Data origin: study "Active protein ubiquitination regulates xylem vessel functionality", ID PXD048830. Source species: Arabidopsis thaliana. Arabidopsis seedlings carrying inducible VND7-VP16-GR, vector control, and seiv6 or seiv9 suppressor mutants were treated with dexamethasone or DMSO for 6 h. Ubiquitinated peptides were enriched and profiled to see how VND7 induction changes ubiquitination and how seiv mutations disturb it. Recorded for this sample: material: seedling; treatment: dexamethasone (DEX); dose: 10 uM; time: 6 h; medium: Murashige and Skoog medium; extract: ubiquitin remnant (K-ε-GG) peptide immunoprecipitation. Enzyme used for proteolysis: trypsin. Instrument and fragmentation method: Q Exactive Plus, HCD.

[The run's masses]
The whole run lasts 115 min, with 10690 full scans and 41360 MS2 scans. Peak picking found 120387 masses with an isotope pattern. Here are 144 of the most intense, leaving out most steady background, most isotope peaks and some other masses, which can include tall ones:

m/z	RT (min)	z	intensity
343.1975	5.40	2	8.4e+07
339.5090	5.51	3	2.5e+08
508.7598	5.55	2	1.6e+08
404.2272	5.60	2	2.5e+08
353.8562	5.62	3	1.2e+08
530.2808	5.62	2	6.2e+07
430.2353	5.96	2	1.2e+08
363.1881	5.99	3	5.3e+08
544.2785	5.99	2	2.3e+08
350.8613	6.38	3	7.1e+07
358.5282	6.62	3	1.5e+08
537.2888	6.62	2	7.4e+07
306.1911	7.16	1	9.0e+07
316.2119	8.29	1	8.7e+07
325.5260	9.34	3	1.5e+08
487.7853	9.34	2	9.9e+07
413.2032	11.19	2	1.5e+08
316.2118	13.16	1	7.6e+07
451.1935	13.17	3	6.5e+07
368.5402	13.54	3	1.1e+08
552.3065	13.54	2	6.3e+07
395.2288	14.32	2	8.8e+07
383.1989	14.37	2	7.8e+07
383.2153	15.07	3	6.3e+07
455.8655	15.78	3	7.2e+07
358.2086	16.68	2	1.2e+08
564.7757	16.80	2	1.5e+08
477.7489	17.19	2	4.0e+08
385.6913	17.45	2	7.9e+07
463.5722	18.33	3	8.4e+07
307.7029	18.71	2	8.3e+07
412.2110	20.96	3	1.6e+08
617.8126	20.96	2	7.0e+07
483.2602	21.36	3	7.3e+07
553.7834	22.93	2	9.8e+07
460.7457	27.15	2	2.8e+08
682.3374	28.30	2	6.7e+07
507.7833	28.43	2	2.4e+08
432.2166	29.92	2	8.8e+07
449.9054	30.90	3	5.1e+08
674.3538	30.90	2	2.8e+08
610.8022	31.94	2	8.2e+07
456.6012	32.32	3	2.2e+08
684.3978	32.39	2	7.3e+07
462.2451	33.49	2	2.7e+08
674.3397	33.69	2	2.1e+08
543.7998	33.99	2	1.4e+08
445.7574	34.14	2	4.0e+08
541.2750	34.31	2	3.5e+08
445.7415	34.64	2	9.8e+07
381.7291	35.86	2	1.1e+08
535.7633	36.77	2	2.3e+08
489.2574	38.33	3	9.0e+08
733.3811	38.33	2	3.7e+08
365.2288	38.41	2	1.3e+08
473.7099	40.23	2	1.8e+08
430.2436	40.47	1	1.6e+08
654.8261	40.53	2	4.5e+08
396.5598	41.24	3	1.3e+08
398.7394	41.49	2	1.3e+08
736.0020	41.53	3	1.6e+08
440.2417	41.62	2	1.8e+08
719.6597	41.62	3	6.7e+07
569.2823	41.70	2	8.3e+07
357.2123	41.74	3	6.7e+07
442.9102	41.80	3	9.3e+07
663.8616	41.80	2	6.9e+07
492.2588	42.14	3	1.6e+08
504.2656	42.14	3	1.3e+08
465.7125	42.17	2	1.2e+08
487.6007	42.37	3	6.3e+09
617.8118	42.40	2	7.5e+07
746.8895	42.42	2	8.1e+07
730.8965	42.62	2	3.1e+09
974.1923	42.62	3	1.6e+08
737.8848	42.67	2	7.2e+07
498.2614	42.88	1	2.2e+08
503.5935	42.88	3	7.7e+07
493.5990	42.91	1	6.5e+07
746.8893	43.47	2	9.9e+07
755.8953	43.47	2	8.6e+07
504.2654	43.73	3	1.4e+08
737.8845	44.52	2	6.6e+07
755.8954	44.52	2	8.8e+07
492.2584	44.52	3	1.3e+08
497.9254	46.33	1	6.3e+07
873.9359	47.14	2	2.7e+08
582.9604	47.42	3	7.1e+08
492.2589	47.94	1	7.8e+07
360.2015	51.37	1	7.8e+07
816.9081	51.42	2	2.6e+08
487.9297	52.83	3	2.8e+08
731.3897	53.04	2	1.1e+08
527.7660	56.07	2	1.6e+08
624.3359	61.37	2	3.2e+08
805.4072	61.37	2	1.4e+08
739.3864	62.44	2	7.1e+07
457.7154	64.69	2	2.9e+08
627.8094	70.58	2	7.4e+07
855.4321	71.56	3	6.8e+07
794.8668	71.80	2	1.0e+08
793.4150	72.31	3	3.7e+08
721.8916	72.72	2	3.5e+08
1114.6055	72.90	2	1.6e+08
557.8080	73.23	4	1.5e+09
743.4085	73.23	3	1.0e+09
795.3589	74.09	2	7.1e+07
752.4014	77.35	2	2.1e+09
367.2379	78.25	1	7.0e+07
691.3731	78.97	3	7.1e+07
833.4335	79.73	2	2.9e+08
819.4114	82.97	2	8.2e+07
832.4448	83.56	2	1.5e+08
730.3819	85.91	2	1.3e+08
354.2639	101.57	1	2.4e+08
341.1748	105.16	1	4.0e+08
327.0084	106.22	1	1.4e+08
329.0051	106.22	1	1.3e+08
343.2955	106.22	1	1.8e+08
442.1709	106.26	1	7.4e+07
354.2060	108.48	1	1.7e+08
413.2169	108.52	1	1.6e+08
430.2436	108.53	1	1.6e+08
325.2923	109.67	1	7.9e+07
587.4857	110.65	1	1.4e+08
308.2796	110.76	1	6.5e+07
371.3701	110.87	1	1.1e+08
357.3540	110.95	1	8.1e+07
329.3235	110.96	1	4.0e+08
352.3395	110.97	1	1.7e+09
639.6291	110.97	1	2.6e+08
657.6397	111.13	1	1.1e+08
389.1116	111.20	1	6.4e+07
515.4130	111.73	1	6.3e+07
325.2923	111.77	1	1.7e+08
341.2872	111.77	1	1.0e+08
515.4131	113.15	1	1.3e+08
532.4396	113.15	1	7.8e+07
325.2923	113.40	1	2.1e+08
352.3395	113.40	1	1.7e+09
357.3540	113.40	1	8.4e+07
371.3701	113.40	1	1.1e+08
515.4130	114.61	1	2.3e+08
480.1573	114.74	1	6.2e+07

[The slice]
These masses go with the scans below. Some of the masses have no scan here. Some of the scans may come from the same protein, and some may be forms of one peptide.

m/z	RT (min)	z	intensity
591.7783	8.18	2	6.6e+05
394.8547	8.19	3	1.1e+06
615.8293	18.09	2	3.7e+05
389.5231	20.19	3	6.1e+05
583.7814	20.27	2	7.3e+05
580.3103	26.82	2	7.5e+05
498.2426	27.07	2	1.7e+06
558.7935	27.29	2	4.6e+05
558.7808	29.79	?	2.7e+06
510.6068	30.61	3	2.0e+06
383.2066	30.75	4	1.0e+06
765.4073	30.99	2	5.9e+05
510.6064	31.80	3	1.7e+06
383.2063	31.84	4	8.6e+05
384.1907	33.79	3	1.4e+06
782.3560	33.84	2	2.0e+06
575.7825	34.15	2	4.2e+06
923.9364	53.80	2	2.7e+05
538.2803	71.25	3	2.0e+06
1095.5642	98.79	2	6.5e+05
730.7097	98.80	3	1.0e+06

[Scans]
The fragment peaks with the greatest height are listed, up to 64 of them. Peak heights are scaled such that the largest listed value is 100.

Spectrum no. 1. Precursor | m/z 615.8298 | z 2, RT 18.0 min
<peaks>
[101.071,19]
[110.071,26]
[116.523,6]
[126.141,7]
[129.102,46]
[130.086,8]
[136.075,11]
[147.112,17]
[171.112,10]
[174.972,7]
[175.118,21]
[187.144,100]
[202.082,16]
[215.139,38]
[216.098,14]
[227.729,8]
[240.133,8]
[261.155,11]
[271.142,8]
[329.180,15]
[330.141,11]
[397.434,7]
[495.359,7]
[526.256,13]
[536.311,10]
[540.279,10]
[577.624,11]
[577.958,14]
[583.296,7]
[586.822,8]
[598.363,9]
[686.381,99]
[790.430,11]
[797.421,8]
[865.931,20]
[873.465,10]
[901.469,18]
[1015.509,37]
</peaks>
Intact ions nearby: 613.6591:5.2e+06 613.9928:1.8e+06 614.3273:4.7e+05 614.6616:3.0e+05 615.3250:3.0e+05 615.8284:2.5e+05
Explained peaks: none made
ID: not identified

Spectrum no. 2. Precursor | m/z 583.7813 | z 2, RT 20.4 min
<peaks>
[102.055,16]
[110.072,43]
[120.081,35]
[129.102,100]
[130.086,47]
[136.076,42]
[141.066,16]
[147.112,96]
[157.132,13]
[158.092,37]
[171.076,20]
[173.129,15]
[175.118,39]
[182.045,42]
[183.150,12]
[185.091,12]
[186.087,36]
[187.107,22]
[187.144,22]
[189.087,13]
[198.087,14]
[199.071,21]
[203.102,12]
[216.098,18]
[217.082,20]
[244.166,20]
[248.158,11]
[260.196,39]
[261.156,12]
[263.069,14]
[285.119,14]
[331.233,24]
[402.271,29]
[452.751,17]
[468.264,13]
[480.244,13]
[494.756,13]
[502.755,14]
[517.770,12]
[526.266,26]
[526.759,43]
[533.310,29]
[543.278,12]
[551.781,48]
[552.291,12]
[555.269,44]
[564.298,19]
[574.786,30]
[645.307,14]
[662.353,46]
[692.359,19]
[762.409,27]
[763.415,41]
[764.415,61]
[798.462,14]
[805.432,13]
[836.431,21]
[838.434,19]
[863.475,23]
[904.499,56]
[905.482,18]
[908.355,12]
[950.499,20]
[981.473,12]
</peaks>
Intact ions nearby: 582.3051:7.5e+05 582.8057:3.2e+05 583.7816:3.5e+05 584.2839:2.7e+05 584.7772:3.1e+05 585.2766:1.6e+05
Explained peaks: 147.11 (y1 +K), 260.20 (y2 +L), 331.23 (y3 +A), 402.27 (y4 +A), 533.31 (y5 +M), 662.35 (y6 +E), 452.75 (y7^2 +K(gg)), 526.27 (y8^2 +M(ox)), 263.07 (b2 +DM(ox)), 129.10 (y1-H2O), 130.09 (y1-NH3), 199.07 (b2-CH4SO), 551.78 (p-CH4SO^2), 102.06 (imm. E)
ID: DM(ox)K(gg)EMAALK, probability 99%
Protein: hypothetical protein (AT9943_LOCUS16185, A0A7G2EZB6)

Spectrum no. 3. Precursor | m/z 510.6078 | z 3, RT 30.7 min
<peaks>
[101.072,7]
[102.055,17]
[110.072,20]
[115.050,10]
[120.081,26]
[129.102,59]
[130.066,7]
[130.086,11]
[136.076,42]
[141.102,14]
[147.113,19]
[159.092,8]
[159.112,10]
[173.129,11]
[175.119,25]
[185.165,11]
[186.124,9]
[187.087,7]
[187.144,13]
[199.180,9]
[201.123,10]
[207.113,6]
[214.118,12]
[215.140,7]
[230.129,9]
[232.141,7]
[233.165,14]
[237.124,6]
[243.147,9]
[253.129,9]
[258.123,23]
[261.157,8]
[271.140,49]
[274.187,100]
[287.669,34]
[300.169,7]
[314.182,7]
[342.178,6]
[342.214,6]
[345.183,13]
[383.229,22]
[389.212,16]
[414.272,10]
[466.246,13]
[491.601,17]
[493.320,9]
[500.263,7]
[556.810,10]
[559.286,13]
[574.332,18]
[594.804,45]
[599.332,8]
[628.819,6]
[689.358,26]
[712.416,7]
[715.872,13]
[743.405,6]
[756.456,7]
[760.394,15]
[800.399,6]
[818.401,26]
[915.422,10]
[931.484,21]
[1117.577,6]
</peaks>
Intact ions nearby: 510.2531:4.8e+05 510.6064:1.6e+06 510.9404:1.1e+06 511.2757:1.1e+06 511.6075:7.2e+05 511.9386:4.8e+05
Explained peaks: 175.12 (y1 +R), 274.19 (y2 +V), 389.21 (y3 +D), 574.33 (y5 +GK), 287.67 (y5^2), 689.36 (y6 +D), 345.18 (y6^2), 818.40 (y7 +E), 931.48 (y8 +L), 466.25 (y8^2), 559.29 (y9^2 +W), 594.80 (y10^2 +A), 715.87 (y11^2 +K(gg)), 342.21 (b2 +VK(gg)), 599.33 (b4 +AW), 300.17 (b4^2), 712.42 (b5 +L), 628.82 (b10^2), 186.12 (GK internal), 230.13 (AW-CO internal), 258.12 (AW internal), 314.18 (K(gg)A internal), 500.26 (K(gg)AW internal), 102.06 (imm. E), 159.09 (imm. W)
ID: VK(gg)AWLEDGKDVR, probability 99%
Protein: Obg-like ATPase 1 (YchF1, Q9SA73)

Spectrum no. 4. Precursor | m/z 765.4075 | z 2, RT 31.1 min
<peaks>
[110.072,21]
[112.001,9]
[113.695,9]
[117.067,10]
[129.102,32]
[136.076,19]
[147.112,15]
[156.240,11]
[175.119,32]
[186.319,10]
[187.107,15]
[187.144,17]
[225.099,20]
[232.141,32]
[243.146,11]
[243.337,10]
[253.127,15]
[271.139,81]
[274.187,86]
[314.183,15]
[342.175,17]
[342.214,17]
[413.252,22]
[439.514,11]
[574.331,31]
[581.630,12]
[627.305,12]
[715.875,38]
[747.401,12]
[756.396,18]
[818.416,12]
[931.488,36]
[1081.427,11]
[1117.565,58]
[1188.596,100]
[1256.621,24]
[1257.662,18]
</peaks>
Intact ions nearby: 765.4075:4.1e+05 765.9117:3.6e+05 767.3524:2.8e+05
The same neutral mass as scan 3, in a different charge state and at about the same time. Shared peaks include scan 3's b2, y1, y2, y5, y8 and y11^2.
Explained peaks: 175.12 (y1 +R), 274.19 (y2 +V), 574.33 (y5 +GKD), 931.49 (y8 +LED), 1117.57 (y9 +W), 1188.60 (y10 +A), 715.88 (y11^2 +K(gg)), 342.21 (b2 +VK(gg)), 413.25 (b3 +A), 1256.62 (b10), 756.40 (p-H2O^2), 314.18 (K(gg)A internal)
ID: VK(gg)AWLEDGKDVR, probability 99%
Protein: Obg-like ATPase 1 (YchF1, Q9SA73)

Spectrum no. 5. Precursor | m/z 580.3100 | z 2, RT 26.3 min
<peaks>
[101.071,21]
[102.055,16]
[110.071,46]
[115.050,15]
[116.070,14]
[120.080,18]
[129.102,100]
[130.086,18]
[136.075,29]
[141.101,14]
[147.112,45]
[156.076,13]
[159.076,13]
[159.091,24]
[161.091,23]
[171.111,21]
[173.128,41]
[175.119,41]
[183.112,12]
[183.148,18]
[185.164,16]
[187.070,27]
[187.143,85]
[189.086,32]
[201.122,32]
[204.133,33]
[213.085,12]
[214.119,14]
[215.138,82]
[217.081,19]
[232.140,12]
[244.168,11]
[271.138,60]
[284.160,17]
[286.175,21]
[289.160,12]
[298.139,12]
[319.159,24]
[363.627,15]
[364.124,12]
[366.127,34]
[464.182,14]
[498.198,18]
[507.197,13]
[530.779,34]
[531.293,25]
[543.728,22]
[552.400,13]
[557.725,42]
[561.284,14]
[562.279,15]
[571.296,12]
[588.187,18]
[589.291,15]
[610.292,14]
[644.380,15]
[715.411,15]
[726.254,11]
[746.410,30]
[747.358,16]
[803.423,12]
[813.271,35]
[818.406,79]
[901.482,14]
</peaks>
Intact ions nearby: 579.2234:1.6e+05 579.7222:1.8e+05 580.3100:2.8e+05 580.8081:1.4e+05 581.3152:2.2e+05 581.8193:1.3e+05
Relative to scan 4, the neutral mass is about 370.20 Da lighter. Shifted by that mass, divided by the ion's charge: that scan's y5 to 204.13 (y2 here), y8 to 561.28 (y5 here), y9 to 747.36 (y6 here), y10 to 818.41 (y7 here), y11^2 to 530.78 (y8^2 here).
Explained peaks: 147.11 (y1 +K), 204.13 (y2 +G), 319.16 (y3 +D), 561.28 (y5 +LE), 747.36 (y6 +W), 818.41 (y7 +A), 530.78 (y8^2 +K(gg)), 129.10 (y1-H2O), 130.09 (y1-NH3), 571.30 (p-H2O^2), 102.06 (imm. E), 159.09 (imm. W)
ID: VK(gg)AWLEDGK, probability 99%
Protein: Obg-like ATPase 1 (YchF1, Q9SA73)

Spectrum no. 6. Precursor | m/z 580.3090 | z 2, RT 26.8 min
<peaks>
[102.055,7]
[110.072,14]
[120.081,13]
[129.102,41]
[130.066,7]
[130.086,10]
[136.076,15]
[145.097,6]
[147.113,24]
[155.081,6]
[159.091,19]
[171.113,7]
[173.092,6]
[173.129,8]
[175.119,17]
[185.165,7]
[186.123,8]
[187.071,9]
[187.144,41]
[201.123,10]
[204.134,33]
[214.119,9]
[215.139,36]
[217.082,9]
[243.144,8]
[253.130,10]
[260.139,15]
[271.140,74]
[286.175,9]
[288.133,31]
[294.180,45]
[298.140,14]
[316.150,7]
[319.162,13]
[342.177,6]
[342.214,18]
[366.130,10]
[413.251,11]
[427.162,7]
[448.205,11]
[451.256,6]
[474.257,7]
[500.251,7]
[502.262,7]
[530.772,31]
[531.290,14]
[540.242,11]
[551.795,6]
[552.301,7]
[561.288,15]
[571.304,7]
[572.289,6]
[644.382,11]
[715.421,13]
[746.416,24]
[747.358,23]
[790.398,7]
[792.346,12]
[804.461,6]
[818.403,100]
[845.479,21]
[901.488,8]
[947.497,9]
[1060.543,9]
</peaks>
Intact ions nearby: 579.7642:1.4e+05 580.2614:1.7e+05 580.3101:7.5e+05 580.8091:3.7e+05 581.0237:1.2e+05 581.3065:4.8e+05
Same precursor as scan 5. The peaks in common include scan 5's y1, y2, y3, y5, y7 and y8^2.
Explained peaks: 147.11 (y1 +K), 204.13 (y2 +G), 319.16 (y3 +D), 448.21 (y4 +E), 561.29 (y5 +L), 818.40 (y7 +AW), 1060.54 (y8 +K(gg)), 530.77 (y8^2), 342.21 (b2 +VK(gg)), 413.25 (b3 +A), 129.10 (y1-H2O), 130.09 (y1-NH3), 186.12 (y2-H2O), 571.30 (p-H2O^2), 500.25 (AWLE internal), 102.06 (imm. E), 159.09 (imm. W)
ID: VK(gg)AWLEDGK, probability 99%
Protein: Obg-like ATPase 1 (YchF1, Q9SA73)

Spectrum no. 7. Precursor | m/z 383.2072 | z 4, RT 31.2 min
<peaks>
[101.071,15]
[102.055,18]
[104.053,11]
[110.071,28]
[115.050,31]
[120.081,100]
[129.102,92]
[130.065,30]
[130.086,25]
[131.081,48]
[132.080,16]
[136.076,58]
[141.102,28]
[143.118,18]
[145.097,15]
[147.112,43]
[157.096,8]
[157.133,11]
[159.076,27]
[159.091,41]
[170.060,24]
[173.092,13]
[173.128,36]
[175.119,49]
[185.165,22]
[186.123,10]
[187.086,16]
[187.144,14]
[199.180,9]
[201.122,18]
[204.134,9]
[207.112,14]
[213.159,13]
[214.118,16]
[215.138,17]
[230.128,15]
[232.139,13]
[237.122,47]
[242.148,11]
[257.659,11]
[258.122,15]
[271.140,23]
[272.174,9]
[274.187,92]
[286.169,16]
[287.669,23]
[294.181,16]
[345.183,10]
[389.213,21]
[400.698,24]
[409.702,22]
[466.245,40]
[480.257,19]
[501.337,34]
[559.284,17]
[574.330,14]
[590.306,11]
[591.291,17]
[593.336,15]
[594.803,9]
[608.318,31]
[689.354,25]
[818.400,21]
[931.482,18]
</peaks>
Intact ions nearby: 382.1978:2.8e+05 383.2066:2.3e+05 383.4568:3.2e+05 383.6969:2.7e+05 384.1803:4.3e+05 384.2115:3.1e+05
Same neutral mass as scan 4, in a different charge state and at about the same time. Shared peaks include scan 4's y1, y2, y5 and y8.
Explained peaks: 175.12 (y1 +R), 274.19 (y2 +V), 389.21 (y3 +D), 574.33 (y5 +GK), 287.67 (y5^2), 689.35 (y6 +D), 345.18 (y6^2), 818.40 (y7 +E), 409.70 (y7^2), 931.48 (y8 +L), 466.25 (y8^2), 559.28 (y9^2 +W), 594.80 (y10^2 +A), 400.70 (y7-H2O^2), 102.06 (imm. E), 159.09 (imm. W)
ID: VK(gg)AWLEDGKDVR, probability 99%
Protein: Obg-like ATPase 1 (YchF1, Q9SA73)

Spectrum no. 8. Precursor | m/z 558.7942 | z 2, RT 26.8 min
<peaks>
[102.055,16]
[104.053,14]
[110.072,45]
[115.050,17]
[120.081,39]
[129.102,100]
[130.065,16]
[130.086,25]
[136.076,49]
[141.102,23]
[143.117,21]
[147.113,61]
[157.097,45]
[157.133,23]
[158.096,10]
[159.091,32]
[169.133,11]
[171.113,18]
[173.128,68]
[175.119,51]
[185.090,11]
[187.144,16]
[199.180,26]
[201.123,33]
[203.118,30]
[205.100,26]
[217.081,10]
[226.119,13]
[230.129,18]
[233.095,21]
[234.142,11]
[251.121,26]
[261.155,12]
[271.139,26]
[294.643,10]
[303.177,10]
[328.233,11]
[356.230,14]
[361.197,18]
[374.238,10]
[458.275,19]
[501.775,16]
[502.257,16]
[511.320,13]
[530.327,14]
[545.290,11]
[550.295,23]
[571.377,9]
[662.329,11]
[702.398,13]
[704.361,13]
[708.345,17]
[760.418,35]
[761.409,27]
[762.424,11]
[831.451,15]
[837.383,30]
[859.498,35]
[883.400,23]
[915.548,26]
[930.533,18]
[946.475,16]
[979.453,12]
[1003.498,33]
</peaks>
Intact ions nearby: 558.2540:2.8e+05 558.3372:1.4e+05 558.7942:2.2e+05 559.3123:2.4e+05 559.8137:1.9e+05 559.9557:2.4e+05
Explained peaks: 175.12 (y1 +R), 361.20 (y2 +W), 702.40 (y4 +K(gg)V), 831.45 (y5 +E), 946.48 (y6 +D), 1003.50 (y7 +G), 502.26 (y7^2), 171.11 (b2 +IG), 158.10 (y1-NH3), 143.12 (a2), 102.06 (imm. E), 159.09 (imm. W)
ID: IGDEK(gg)VWR, probability 99%
Protein: Protein DETOXIFICATION 9 (DTX9, Q9C9M8)

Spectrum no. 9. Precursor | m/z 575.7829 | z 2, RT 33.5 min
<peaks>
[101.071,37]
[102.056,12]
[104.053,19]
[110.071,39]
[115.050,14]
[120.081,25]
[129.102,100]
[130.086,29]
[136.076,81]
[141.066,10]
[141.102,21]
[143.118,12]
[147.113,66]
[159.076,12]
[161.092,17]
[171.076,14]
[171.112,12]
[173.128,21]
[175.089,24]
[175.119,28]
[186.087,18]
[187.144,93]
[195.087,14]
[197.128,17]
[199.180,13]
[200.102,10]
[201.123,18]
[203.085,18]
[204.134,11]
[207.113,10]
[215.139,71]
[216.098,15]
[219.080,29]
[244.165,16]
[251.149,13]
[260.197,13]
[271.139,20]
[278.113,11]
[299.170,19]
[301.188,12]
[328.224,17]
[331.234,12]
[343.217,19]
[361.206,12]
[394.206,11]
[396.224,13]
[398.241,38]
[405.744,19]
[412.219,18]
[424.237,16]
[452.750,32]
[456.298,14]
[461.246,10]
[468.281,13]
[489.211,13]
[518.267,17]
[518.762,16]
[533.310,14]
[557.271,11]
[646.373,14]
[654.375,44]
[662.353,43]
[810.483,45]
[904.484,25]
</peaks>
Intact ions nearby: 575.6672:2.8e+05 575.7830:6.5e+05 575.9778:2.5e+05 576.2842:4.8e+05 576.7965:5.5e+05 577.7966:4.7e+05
Compared with scan 2, the neutral mass is about 16.00 Da lighter. Shared peaks include that scan's y1, y2, y3, y5, y6 and y7^2. Moved by the same mass, divided by the ion's charge: that scan's y8^2 to 518.27.
Explained peaks: 147.11 (y1 +K), 260.20 (y2 +L), 331.23 (y3 +A), 533.31 (y5 +MA), 662.35 (y6 +E), 904.48 (y7 +K(gg)), 452.75 (y7^2), 518.27 (y8^2 +M), 489.21 (b3 +DMK(gg)), 129.10 (y1-H2O), 130.09 (y1-NH3), 219.08 (a2), 102.06 (imm. E), 104.05 (imm. M)
ID: DMK(gg)EMAALK, probability 99%
Protein: hypothetical protein (AT9943_LOCUS16185, A0A7G2EZB6)

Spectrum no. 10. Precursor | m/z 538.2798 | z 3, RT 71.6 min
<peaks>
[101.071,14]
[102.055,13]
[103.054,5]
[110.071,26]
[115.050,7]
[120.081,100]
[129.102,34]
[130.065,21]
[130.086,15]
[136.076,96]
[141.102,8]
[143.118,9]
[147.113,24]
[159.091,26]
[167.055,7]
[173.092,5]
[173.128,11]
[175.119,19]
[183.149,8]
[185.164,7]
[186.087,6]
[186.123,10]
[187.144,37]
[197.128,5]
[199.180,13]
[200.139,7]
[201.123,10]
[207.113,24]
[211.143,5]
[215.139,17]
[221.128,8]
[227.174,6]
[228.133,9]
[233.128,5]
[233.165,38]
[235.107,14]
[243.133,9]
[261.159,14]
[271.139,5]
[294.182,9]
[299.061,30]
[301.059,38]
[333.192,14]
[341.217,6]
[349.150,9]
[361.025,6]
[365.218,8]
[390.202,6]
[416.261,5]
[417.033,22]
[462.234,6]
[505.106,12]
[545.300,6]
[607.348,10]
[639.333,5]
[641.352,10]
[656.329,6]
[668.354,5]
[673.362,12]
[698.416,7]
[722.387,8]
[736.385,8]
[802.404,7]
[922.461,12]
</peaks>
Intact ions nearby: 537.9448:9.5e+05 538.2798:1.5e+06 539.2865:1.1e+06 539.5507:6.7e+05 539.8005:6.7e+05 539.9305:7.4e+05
Explained peaks: 147.11 (y1 +K), 333.19 (y2 +W), 462.23 (y3 +E), 722.39 (y5 +FI), 261.16 (b2 +FI), 390.20 (b3 +E), 129.10 (y1-H2O), 130.09 (y1-NH3), 233.17 (a2), 102.06 (imm. E), 120.08 (imm. F), 159.09 (imm. W)
ID: FIEASTK(gg)FIEWK, probability 60%
Protein: Protein AIG2 B (AIG2B, Q9MBH2), if the peptide is right

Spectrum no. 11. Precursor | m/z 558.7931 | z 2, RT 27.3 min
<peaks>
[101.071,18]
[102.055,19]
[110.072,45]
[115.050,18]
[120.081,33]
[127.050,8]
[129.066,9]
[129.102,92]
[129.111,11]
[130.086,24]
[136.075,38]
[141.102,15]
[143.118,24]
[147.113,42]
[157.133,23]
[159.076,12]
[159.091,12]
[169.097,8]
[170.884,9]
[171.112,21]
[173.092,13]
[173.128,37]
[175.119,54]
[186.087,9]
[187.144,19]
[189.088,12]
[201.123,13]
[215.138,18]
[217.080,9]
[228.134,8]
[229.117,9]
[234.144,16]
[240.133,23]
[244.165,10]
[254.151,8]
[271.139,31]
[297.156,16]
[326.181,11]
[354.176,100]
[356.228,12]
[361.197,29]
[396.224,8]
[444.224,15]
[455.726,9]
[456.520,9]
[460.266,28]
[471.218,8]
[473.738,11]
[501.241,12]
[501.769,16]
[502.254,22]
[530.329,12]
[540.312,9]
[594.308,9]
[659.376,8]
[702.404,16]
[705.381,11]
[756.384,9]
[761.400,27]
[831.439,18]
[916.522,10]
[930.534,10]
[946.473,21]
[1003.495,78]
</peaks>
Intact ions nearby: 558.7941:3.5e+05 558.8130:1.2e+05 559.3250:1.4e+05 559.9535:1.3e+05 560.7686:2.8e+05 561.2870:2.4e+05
The same precursor as scan 8. Recurring here: scan 8's b2, y1, y2, y4, y5, y6, y7 and y7^2.
Explained peaks: 175.12 (y1 +R), 361.20 (y2 +W), 460.27 (y3 +V), 702.40 (y4 +K(gg)), 831.44 (y5 +E), 946.47 (y6 +D), 473.74 (y6^2), 1003.50 (y7 +G), 502.25 (y7^2), 171.11 (b2 +IG), 756.38 (b6), 143.12 (a2), 102.06 (imm. E), 159.09 (imm. W)
ID: IGDEK(gg)VWR, probability 99%
Protein: Protein DETOXIFICATION 9 (DTX9, Q9C9M8)

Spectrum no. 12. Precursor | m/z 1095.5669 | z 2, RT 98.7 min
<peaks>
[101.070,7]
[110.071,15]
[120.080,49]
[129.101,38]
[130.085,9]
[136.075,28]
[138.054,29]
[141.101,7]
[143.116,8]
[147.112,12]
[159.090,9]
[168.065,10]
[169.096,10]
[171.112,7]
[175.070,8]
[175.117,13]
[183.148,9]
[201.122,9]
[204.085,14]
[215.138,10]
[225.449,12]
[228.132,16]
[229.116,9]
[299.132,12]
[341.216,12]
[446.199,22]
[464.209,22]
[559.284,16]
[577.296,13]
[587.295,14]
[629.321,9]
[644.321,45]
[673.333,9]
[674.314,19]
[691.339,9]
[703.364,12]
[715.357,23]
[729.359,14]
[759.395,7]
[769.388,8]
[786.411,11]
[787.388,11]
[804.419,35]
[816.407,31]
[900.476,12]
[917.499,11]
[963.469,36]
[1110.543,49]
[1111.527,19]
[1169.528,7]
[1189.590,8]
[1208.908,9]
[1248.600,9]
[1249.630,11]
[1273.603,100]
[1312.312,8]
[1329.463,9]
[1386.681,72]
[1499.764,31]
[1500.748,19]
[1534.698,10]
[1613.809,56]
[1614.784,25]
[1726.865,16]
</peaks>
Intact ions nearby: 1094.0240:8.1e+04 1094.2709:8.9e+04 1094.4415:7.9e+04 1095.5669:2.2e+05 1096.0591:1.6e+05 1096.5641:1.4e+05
Explained peaks: 147.11 (y1 +K), 587.30 (y5), 644.32 (y6 +G), 715.36 (y7 +A), 816.41 (y8 +T), 963.47 (y9 +F), 1110.54 (y10 +F), 1273.60 (y11 +Y), 1386.68 (y12 +I), 1499.76 (y13 +L), 1613.81 (y14 +N), 464.21 (b5), 577.30 (b6 +I), 691.34 (b7 +N), 804.42 (b8 +L), 917.50 (b9 +I), 129.10 (y1-H2O), 130.09 (y1-NH3), 446.20 (b5-H2O), 559.28 (b6-H2O), 673.33 (b7-H2O), 674.31 (b7-NH3), 786.41 (b8-H2O), 787.39 (b8-NH3), 900.48 (b9-NH3), 201.12 (EV-CO internal), 228.13 (IN internal), 229.12 (EV internal), 341.22 (INL internal), 120.08 (imm. F), 136.08 (imm. Y)
ID: TGFSAINLIYFFTAGPDEVK, probability 90%
Protein: Obg-like ATPase 1 (YchF1, Q9SA73)

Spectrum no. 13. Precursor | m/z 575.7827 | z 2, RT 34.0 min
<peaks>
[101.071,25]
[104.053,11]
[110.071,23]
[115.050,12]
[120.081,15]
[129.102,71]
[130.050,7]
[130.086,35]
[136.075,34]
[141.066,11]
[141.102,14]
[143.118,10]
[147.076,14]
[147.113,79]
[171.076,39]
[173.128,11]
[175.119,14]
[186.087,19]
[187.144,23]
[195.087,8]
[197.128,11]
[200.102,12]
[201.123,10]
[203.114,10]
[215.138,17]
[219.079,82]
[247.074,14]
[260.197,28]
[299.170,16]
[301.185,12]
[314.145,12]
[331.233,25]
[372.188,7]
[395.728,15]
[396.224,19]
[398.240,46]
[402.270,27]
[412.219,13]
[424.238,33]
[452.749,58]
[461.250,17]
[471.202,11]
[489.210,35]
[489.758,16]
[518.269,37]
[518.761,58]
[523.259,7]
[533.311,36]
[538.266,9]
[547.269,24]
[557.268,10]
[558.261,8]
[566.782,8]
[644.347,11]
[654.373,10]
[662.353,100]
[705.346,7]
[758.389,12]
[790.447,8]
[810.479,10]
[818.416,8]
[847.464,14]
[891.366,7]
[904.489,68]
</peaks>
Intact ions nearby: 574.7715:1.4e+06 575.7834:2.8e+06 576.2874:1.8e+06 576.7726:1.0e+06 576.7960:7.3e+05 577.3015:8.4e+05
The same precursor as scan 9. Recurring here: that scan's y1, y2, y3, y5, y6, y7, y7^2 and y8^2.
Explained peaks: 147.11 (y1 +K), 260.20 (y2 +L), 331.23 (y3 +A), 402.27 (y4 +A), 533.31 (y5 +M), 662.35 (y6 +E), 904.49 (y7 +K(gg)), 452.75 (y7^2), 518.27 (y8^2 +M), 247.07 (b2 +DM), 489.21 (b3 +K(gg)), 891.37 (b7), 129.10 (y1-H2O), 130.09 (y1-NH3), 644.35 (y6-H2O), 471.20 (b3-H2O), 219.08 (a2), 566.78 (p-H2O^2), 372.19 (K(gg)E internal), 104.05 (imm. M)
ID: DMK(gg)EMAALK, probability 99%
Protein: hypothetical protein (AT9943_LOCUS16185, A0A7G2EZB6)

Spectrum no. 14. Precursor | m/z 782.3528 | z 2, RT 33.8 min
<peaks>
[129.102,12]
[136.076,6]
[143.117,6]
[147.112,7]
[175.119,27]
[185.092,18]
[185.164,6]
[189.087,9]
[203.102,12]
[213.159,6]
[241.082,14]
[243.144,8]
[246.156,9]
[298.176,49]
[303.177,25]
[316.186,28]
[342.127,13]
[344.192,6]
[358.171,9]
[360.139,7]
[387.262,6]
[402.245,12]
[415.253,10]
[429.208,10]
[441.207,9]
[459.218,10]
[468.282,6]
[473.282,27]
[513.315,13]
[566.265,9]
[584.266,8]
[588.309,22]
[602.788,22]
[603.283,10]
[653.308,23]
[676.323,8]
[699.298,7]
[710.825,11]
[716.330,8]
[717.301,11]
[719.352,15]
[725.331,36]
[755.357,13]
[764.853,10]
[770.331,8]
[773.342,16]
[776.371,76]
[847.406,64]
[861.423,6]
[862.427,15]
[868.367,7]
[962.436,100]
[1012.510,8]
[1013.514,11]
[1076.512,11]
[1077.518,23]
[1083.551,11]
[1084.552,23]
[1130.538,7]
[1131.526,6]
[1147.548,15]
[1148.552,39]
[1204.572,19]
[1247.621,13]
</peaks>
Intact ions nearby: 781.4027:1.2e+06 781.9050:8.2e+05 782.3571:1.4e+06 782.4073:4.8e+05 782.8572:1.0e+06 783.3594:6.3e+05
Explained peaks: 175.12 (y1 +R), 303.18 (y2 +Q), 402.25 (y3 +V), 473.28 (y4 +A), 588.31 (y5 +D), 719.35 (y6 +M), 776.37 (y7 +G), 847.41 (y8 +A), 962.44 (y9 +D), 1204.57 (y10 +K(gg)), 602.79 (y10^2), 653.31 (y11^2 +T), 710.83 (y12^2 +D), 360.14 (b3 +(ac)-TDT), 717.30 (b5 +K(gg)D), 241.08 (b2-H2O), 342.13 (b3-H2O), 584.27 (b4-H2O), 699.30 (b5-H2O), 770.33 (b6-H2O), 773.34 (p-H2O^2), 344.19 (TK(gg) internal), 358.17 (K(gg)D internal), 429.21 (K(gg)DA internal), 441.21 (DTK(gg)-H2O internal), 459.22 (DTK(gg) internal)
ID: (ac)-TDTK(gg)DAGMDAVQR, probability 90%
Protein: Isopentenyl-diphosphate Delta-isomerase II, chloroplastic (IPP2, Q42553)

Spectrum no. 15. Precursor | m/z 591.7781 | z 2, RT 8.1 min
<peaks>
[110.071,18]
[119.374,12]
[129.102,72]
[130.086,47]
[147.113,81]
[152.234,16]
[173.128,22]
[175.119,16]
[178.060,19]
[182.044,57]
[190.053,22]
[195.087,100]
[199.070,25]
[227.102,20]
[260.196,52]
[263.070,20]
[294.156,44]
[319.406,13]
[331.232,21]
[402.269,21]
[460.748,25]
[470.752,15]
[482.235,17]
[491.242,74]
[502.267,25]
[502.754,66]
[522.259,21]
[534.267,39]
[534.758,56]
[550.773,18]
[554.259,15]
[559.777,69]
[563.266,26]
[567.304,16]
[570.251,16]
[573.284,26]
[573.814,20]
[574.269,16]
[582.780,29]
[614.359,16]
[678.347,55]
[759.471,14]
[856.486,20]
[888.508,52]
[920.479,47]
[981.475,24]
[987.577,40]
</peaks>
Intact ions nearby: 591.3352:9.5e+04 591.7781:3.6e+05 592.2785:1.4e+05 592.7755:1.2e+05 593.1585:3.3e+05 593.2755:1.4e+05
Compared with scan 2, this peptide measures about 15.99 Da heavier. The peaks in common include scan 2's b2, y1, y2, y3 and y4. Shifted by that mass, divided by the ion's charge: scan 2's y6 to 678.35, y7^2 to 460.75, y8^2 to 534.27.
Explained peaks: 147.11 (y1 +K), 260.20 (y2 +L), 331.23 (y3 +A), 402.27 (y4 +A), 678.35 (y6 +EM(ox)), 920.48 (y7 +K(gg)), 460.75 (y7^2), 534.27 (y8^2 +M(ox)), 263.07 (b2 +DM(ox)), 129.10 (y1-H2O), 130.09 (y1-NH3), 856.49 (y7-CH4SO), 502.27 (y8-CH4SO^2), 199.07 (b2-CH4SO), 570.25 (b4-CH4SO), 559.78 (p-CH4SO^2), 582.78 (p-H2O^2)
ID: DM(ox)K(gg)EM(ox)AALK, probability 99%
Protein: hypothetical protein (AT9943_LOCUS16185, A0A7G2EZB6)

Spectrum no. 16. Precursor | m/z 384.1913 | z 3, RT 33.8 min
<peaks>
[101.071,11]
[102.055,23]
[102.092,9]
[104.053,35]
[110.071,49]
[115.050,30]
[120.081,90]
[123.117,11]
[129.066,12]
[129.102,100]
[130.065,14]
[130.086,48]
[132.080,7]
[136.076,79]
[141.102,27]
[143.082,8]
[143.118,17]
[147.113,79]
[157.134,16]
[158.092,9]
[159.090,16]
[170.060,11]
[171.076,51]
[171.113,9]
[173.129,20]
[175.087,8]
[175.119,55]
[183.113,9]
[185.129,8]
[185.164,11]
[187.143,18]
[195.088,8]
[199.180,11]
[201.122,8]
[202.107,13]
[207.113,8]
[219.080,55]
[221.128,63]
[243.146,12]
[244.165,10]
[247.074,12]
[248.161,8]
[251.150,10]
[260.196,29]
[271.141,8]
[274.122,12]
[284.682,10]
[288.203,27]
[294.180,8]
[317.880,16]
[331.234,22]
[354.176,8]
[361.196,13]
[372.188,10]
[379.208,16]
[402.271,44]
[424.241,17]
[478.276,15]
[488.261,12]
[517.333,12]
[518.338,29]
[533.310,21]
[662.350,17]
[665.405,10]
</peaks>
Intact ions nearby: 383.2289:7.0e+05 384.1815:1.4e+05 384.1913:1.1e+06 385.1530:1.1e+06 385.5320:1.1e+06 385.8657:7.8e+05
Same neutral mass as scan 9, at another charge and at about the same time. The peaks in common include scan 9's y1, y2, y3, y5 and y6.
Explained peaks: 147.11 (y1 +K), 260.20 (y2 +L), 331.23 (y3 +A), 402.27 (y4 +A), 533.31 (y5 +M), 662.35 (y6 +E), 247.07 (b2 +DM), 129.10 (y1-H2O), 130.09 (y1-NH3), 219.08 (a2), 274.12 (MAA internal), 102.06 (imm. E), 104.05 (imm. M)
ID: DMK(gg)EMAALK, probability 99%
Protein: hypothetical protein (AT9943_LOCUS16185, A0A7G2EZB6)

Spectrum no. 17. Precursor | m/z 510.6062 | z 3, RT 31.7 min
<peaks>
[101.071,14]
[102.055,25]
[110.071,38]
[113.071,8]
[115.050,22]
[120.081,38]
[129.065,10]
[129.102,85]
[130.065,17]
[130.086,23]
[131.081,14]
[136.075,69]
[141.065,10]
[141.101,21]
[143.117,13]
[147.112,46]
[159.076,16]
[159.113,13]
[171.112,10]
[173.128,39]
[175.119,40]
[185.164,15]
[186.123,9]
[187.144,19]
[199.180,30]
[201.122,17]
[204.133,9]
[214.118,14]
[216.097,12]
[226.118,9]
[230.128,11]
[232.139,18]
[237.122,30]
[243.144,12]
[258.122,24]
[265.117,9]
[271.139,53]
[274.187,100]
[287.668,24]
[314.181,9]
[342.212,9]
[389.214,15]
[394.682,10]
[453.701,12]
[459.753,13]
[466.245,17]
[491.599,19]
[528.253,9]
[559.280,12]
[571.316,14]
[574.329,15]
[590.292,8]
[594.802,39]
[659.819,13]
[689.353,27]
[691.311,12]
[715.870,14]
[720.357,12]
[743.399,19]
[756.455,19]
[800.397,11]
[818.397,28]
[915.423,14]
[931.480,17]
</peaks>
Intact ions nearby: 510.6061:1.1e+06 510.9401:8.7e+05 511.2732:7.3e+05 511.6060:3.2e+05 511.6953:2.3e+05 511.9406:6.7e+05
Same neutral mass as scan 7, in a different charge state and at about the same time. Recurring here: scan 7's y5, y5^2, y6, y7, y8, y8^2, y9^2 and y10^2.
Explained peaks: 175.12 (y1 +R), 274.19 (y2 +V), 389.21 (y3 +D), 574.33 (y5 +GK), 287.67 (y5^2), 689.35 (y6 +D), 818.40 (y7 +E), 931.48 (y8 +L), 466.25 (y8^2), 559.28 (y9^2 +W), 594.80 (y10^2 +A), 715.87 (y11^2 +K(gg)), 342.21 (b2 +VK(gg)), 102.06 (imm. E)
ID: VK(gg)AWLEDGKDVR, probability 99%
Protein: Obg-like ATPase 1 (YchF1, Q9SA73)

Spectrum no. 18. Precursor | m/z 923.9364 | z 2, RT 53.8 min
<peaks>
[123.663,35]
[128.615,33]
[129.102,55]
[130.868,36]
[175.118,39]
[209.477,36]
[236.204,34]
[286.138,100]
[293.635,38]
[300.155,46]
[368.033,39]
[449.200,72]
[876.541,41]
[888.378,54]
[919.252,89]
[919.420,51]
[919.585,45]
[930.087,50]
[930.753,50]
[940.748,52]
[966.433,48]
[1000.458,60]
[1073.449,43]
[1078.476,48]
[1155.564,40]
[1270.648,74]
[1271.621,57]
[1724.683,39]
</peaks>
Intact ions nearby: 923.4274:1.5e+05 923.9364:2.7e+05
Explained peaks: none made
ID: no reliable match

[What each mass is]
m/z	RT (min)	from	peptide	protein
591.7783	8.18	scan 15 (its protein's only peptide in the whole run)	DM(ox)K(gg)EM(ox)AALK	hypothetical protein (A0A7G2EZB6) (rests on one peptide)
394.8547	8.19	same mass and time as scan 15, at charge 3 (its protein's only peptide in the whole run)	DM(ox)K(gg)EM(ox)AALK	hypothetical protein (A0A7G2EZB6) (rests on one peptide)
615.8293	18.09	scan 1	no label	-
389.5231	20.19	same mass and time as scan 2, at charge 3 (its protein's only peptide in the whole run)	DM(ox)K(gg)EMAALK	hypothetical protein (A0A7G2EZB6) (rests on one peptide)
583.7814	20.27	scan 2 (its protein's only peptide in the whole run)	DM(ox)K(gg)EMAALK	hypothetical protein (A0A7G2EZB6) (rests on one peptide)
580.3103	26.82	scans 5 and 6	VK(gg)AWLEDGK	YchF1
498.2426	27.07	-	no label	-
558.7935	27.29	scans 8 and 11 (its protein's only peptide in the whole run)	IGDEK(gg)VWR	DTX9 (rests on one peptide)
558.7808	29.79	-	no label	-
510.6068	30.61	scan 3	VK(gg)AWLEDGKDVR	YchF1
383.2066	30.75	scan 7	VK(gg)AWLEDGKDVR	YchF1
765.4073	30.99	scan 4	VK(gg)AWLEDGKDVR	YchF1
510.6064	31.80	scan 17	VK(gg)AWLEDGKDVR	YchF1
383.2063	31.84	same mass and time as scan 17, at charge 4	VK(gg)AWLEDGKDVR	YchF1
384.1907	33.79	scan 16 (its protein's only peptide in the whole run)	DMK(gg)EMAALK	hypothetical protein (A0A7G2EZB6) (rests on one peptide)
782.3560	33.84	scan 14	(ac)-TDTK(gg)DAGMDAVQR	IPP2
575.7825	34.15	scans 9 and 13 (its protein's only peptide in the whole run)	DMK(gg)EMAALK	hypothetical protein (A0A7G2EZB6) (rests on one peptide)
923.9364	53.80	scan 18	no label	-
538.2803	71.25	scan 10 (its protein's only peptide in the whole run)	FIEASTK(gg)FIEWK (uncertain)	AIG2B, if the peptide is right (rests on one peptide)
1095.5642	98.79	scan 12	TGFSAINLIYFFTAGPDEVK	YchF1
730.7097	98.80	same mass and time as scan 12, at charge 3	TGFSAINLIYFFTAGPDEVK	YchF1

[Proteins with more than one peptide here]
- Scans 3, 4, 5, 6, 7, 12 and 17: 3 peptides of Obg-like ATPase 1 (YchF1, Q9SA73). These scans cover residues 191-202 and 297-316 of its 394 residues.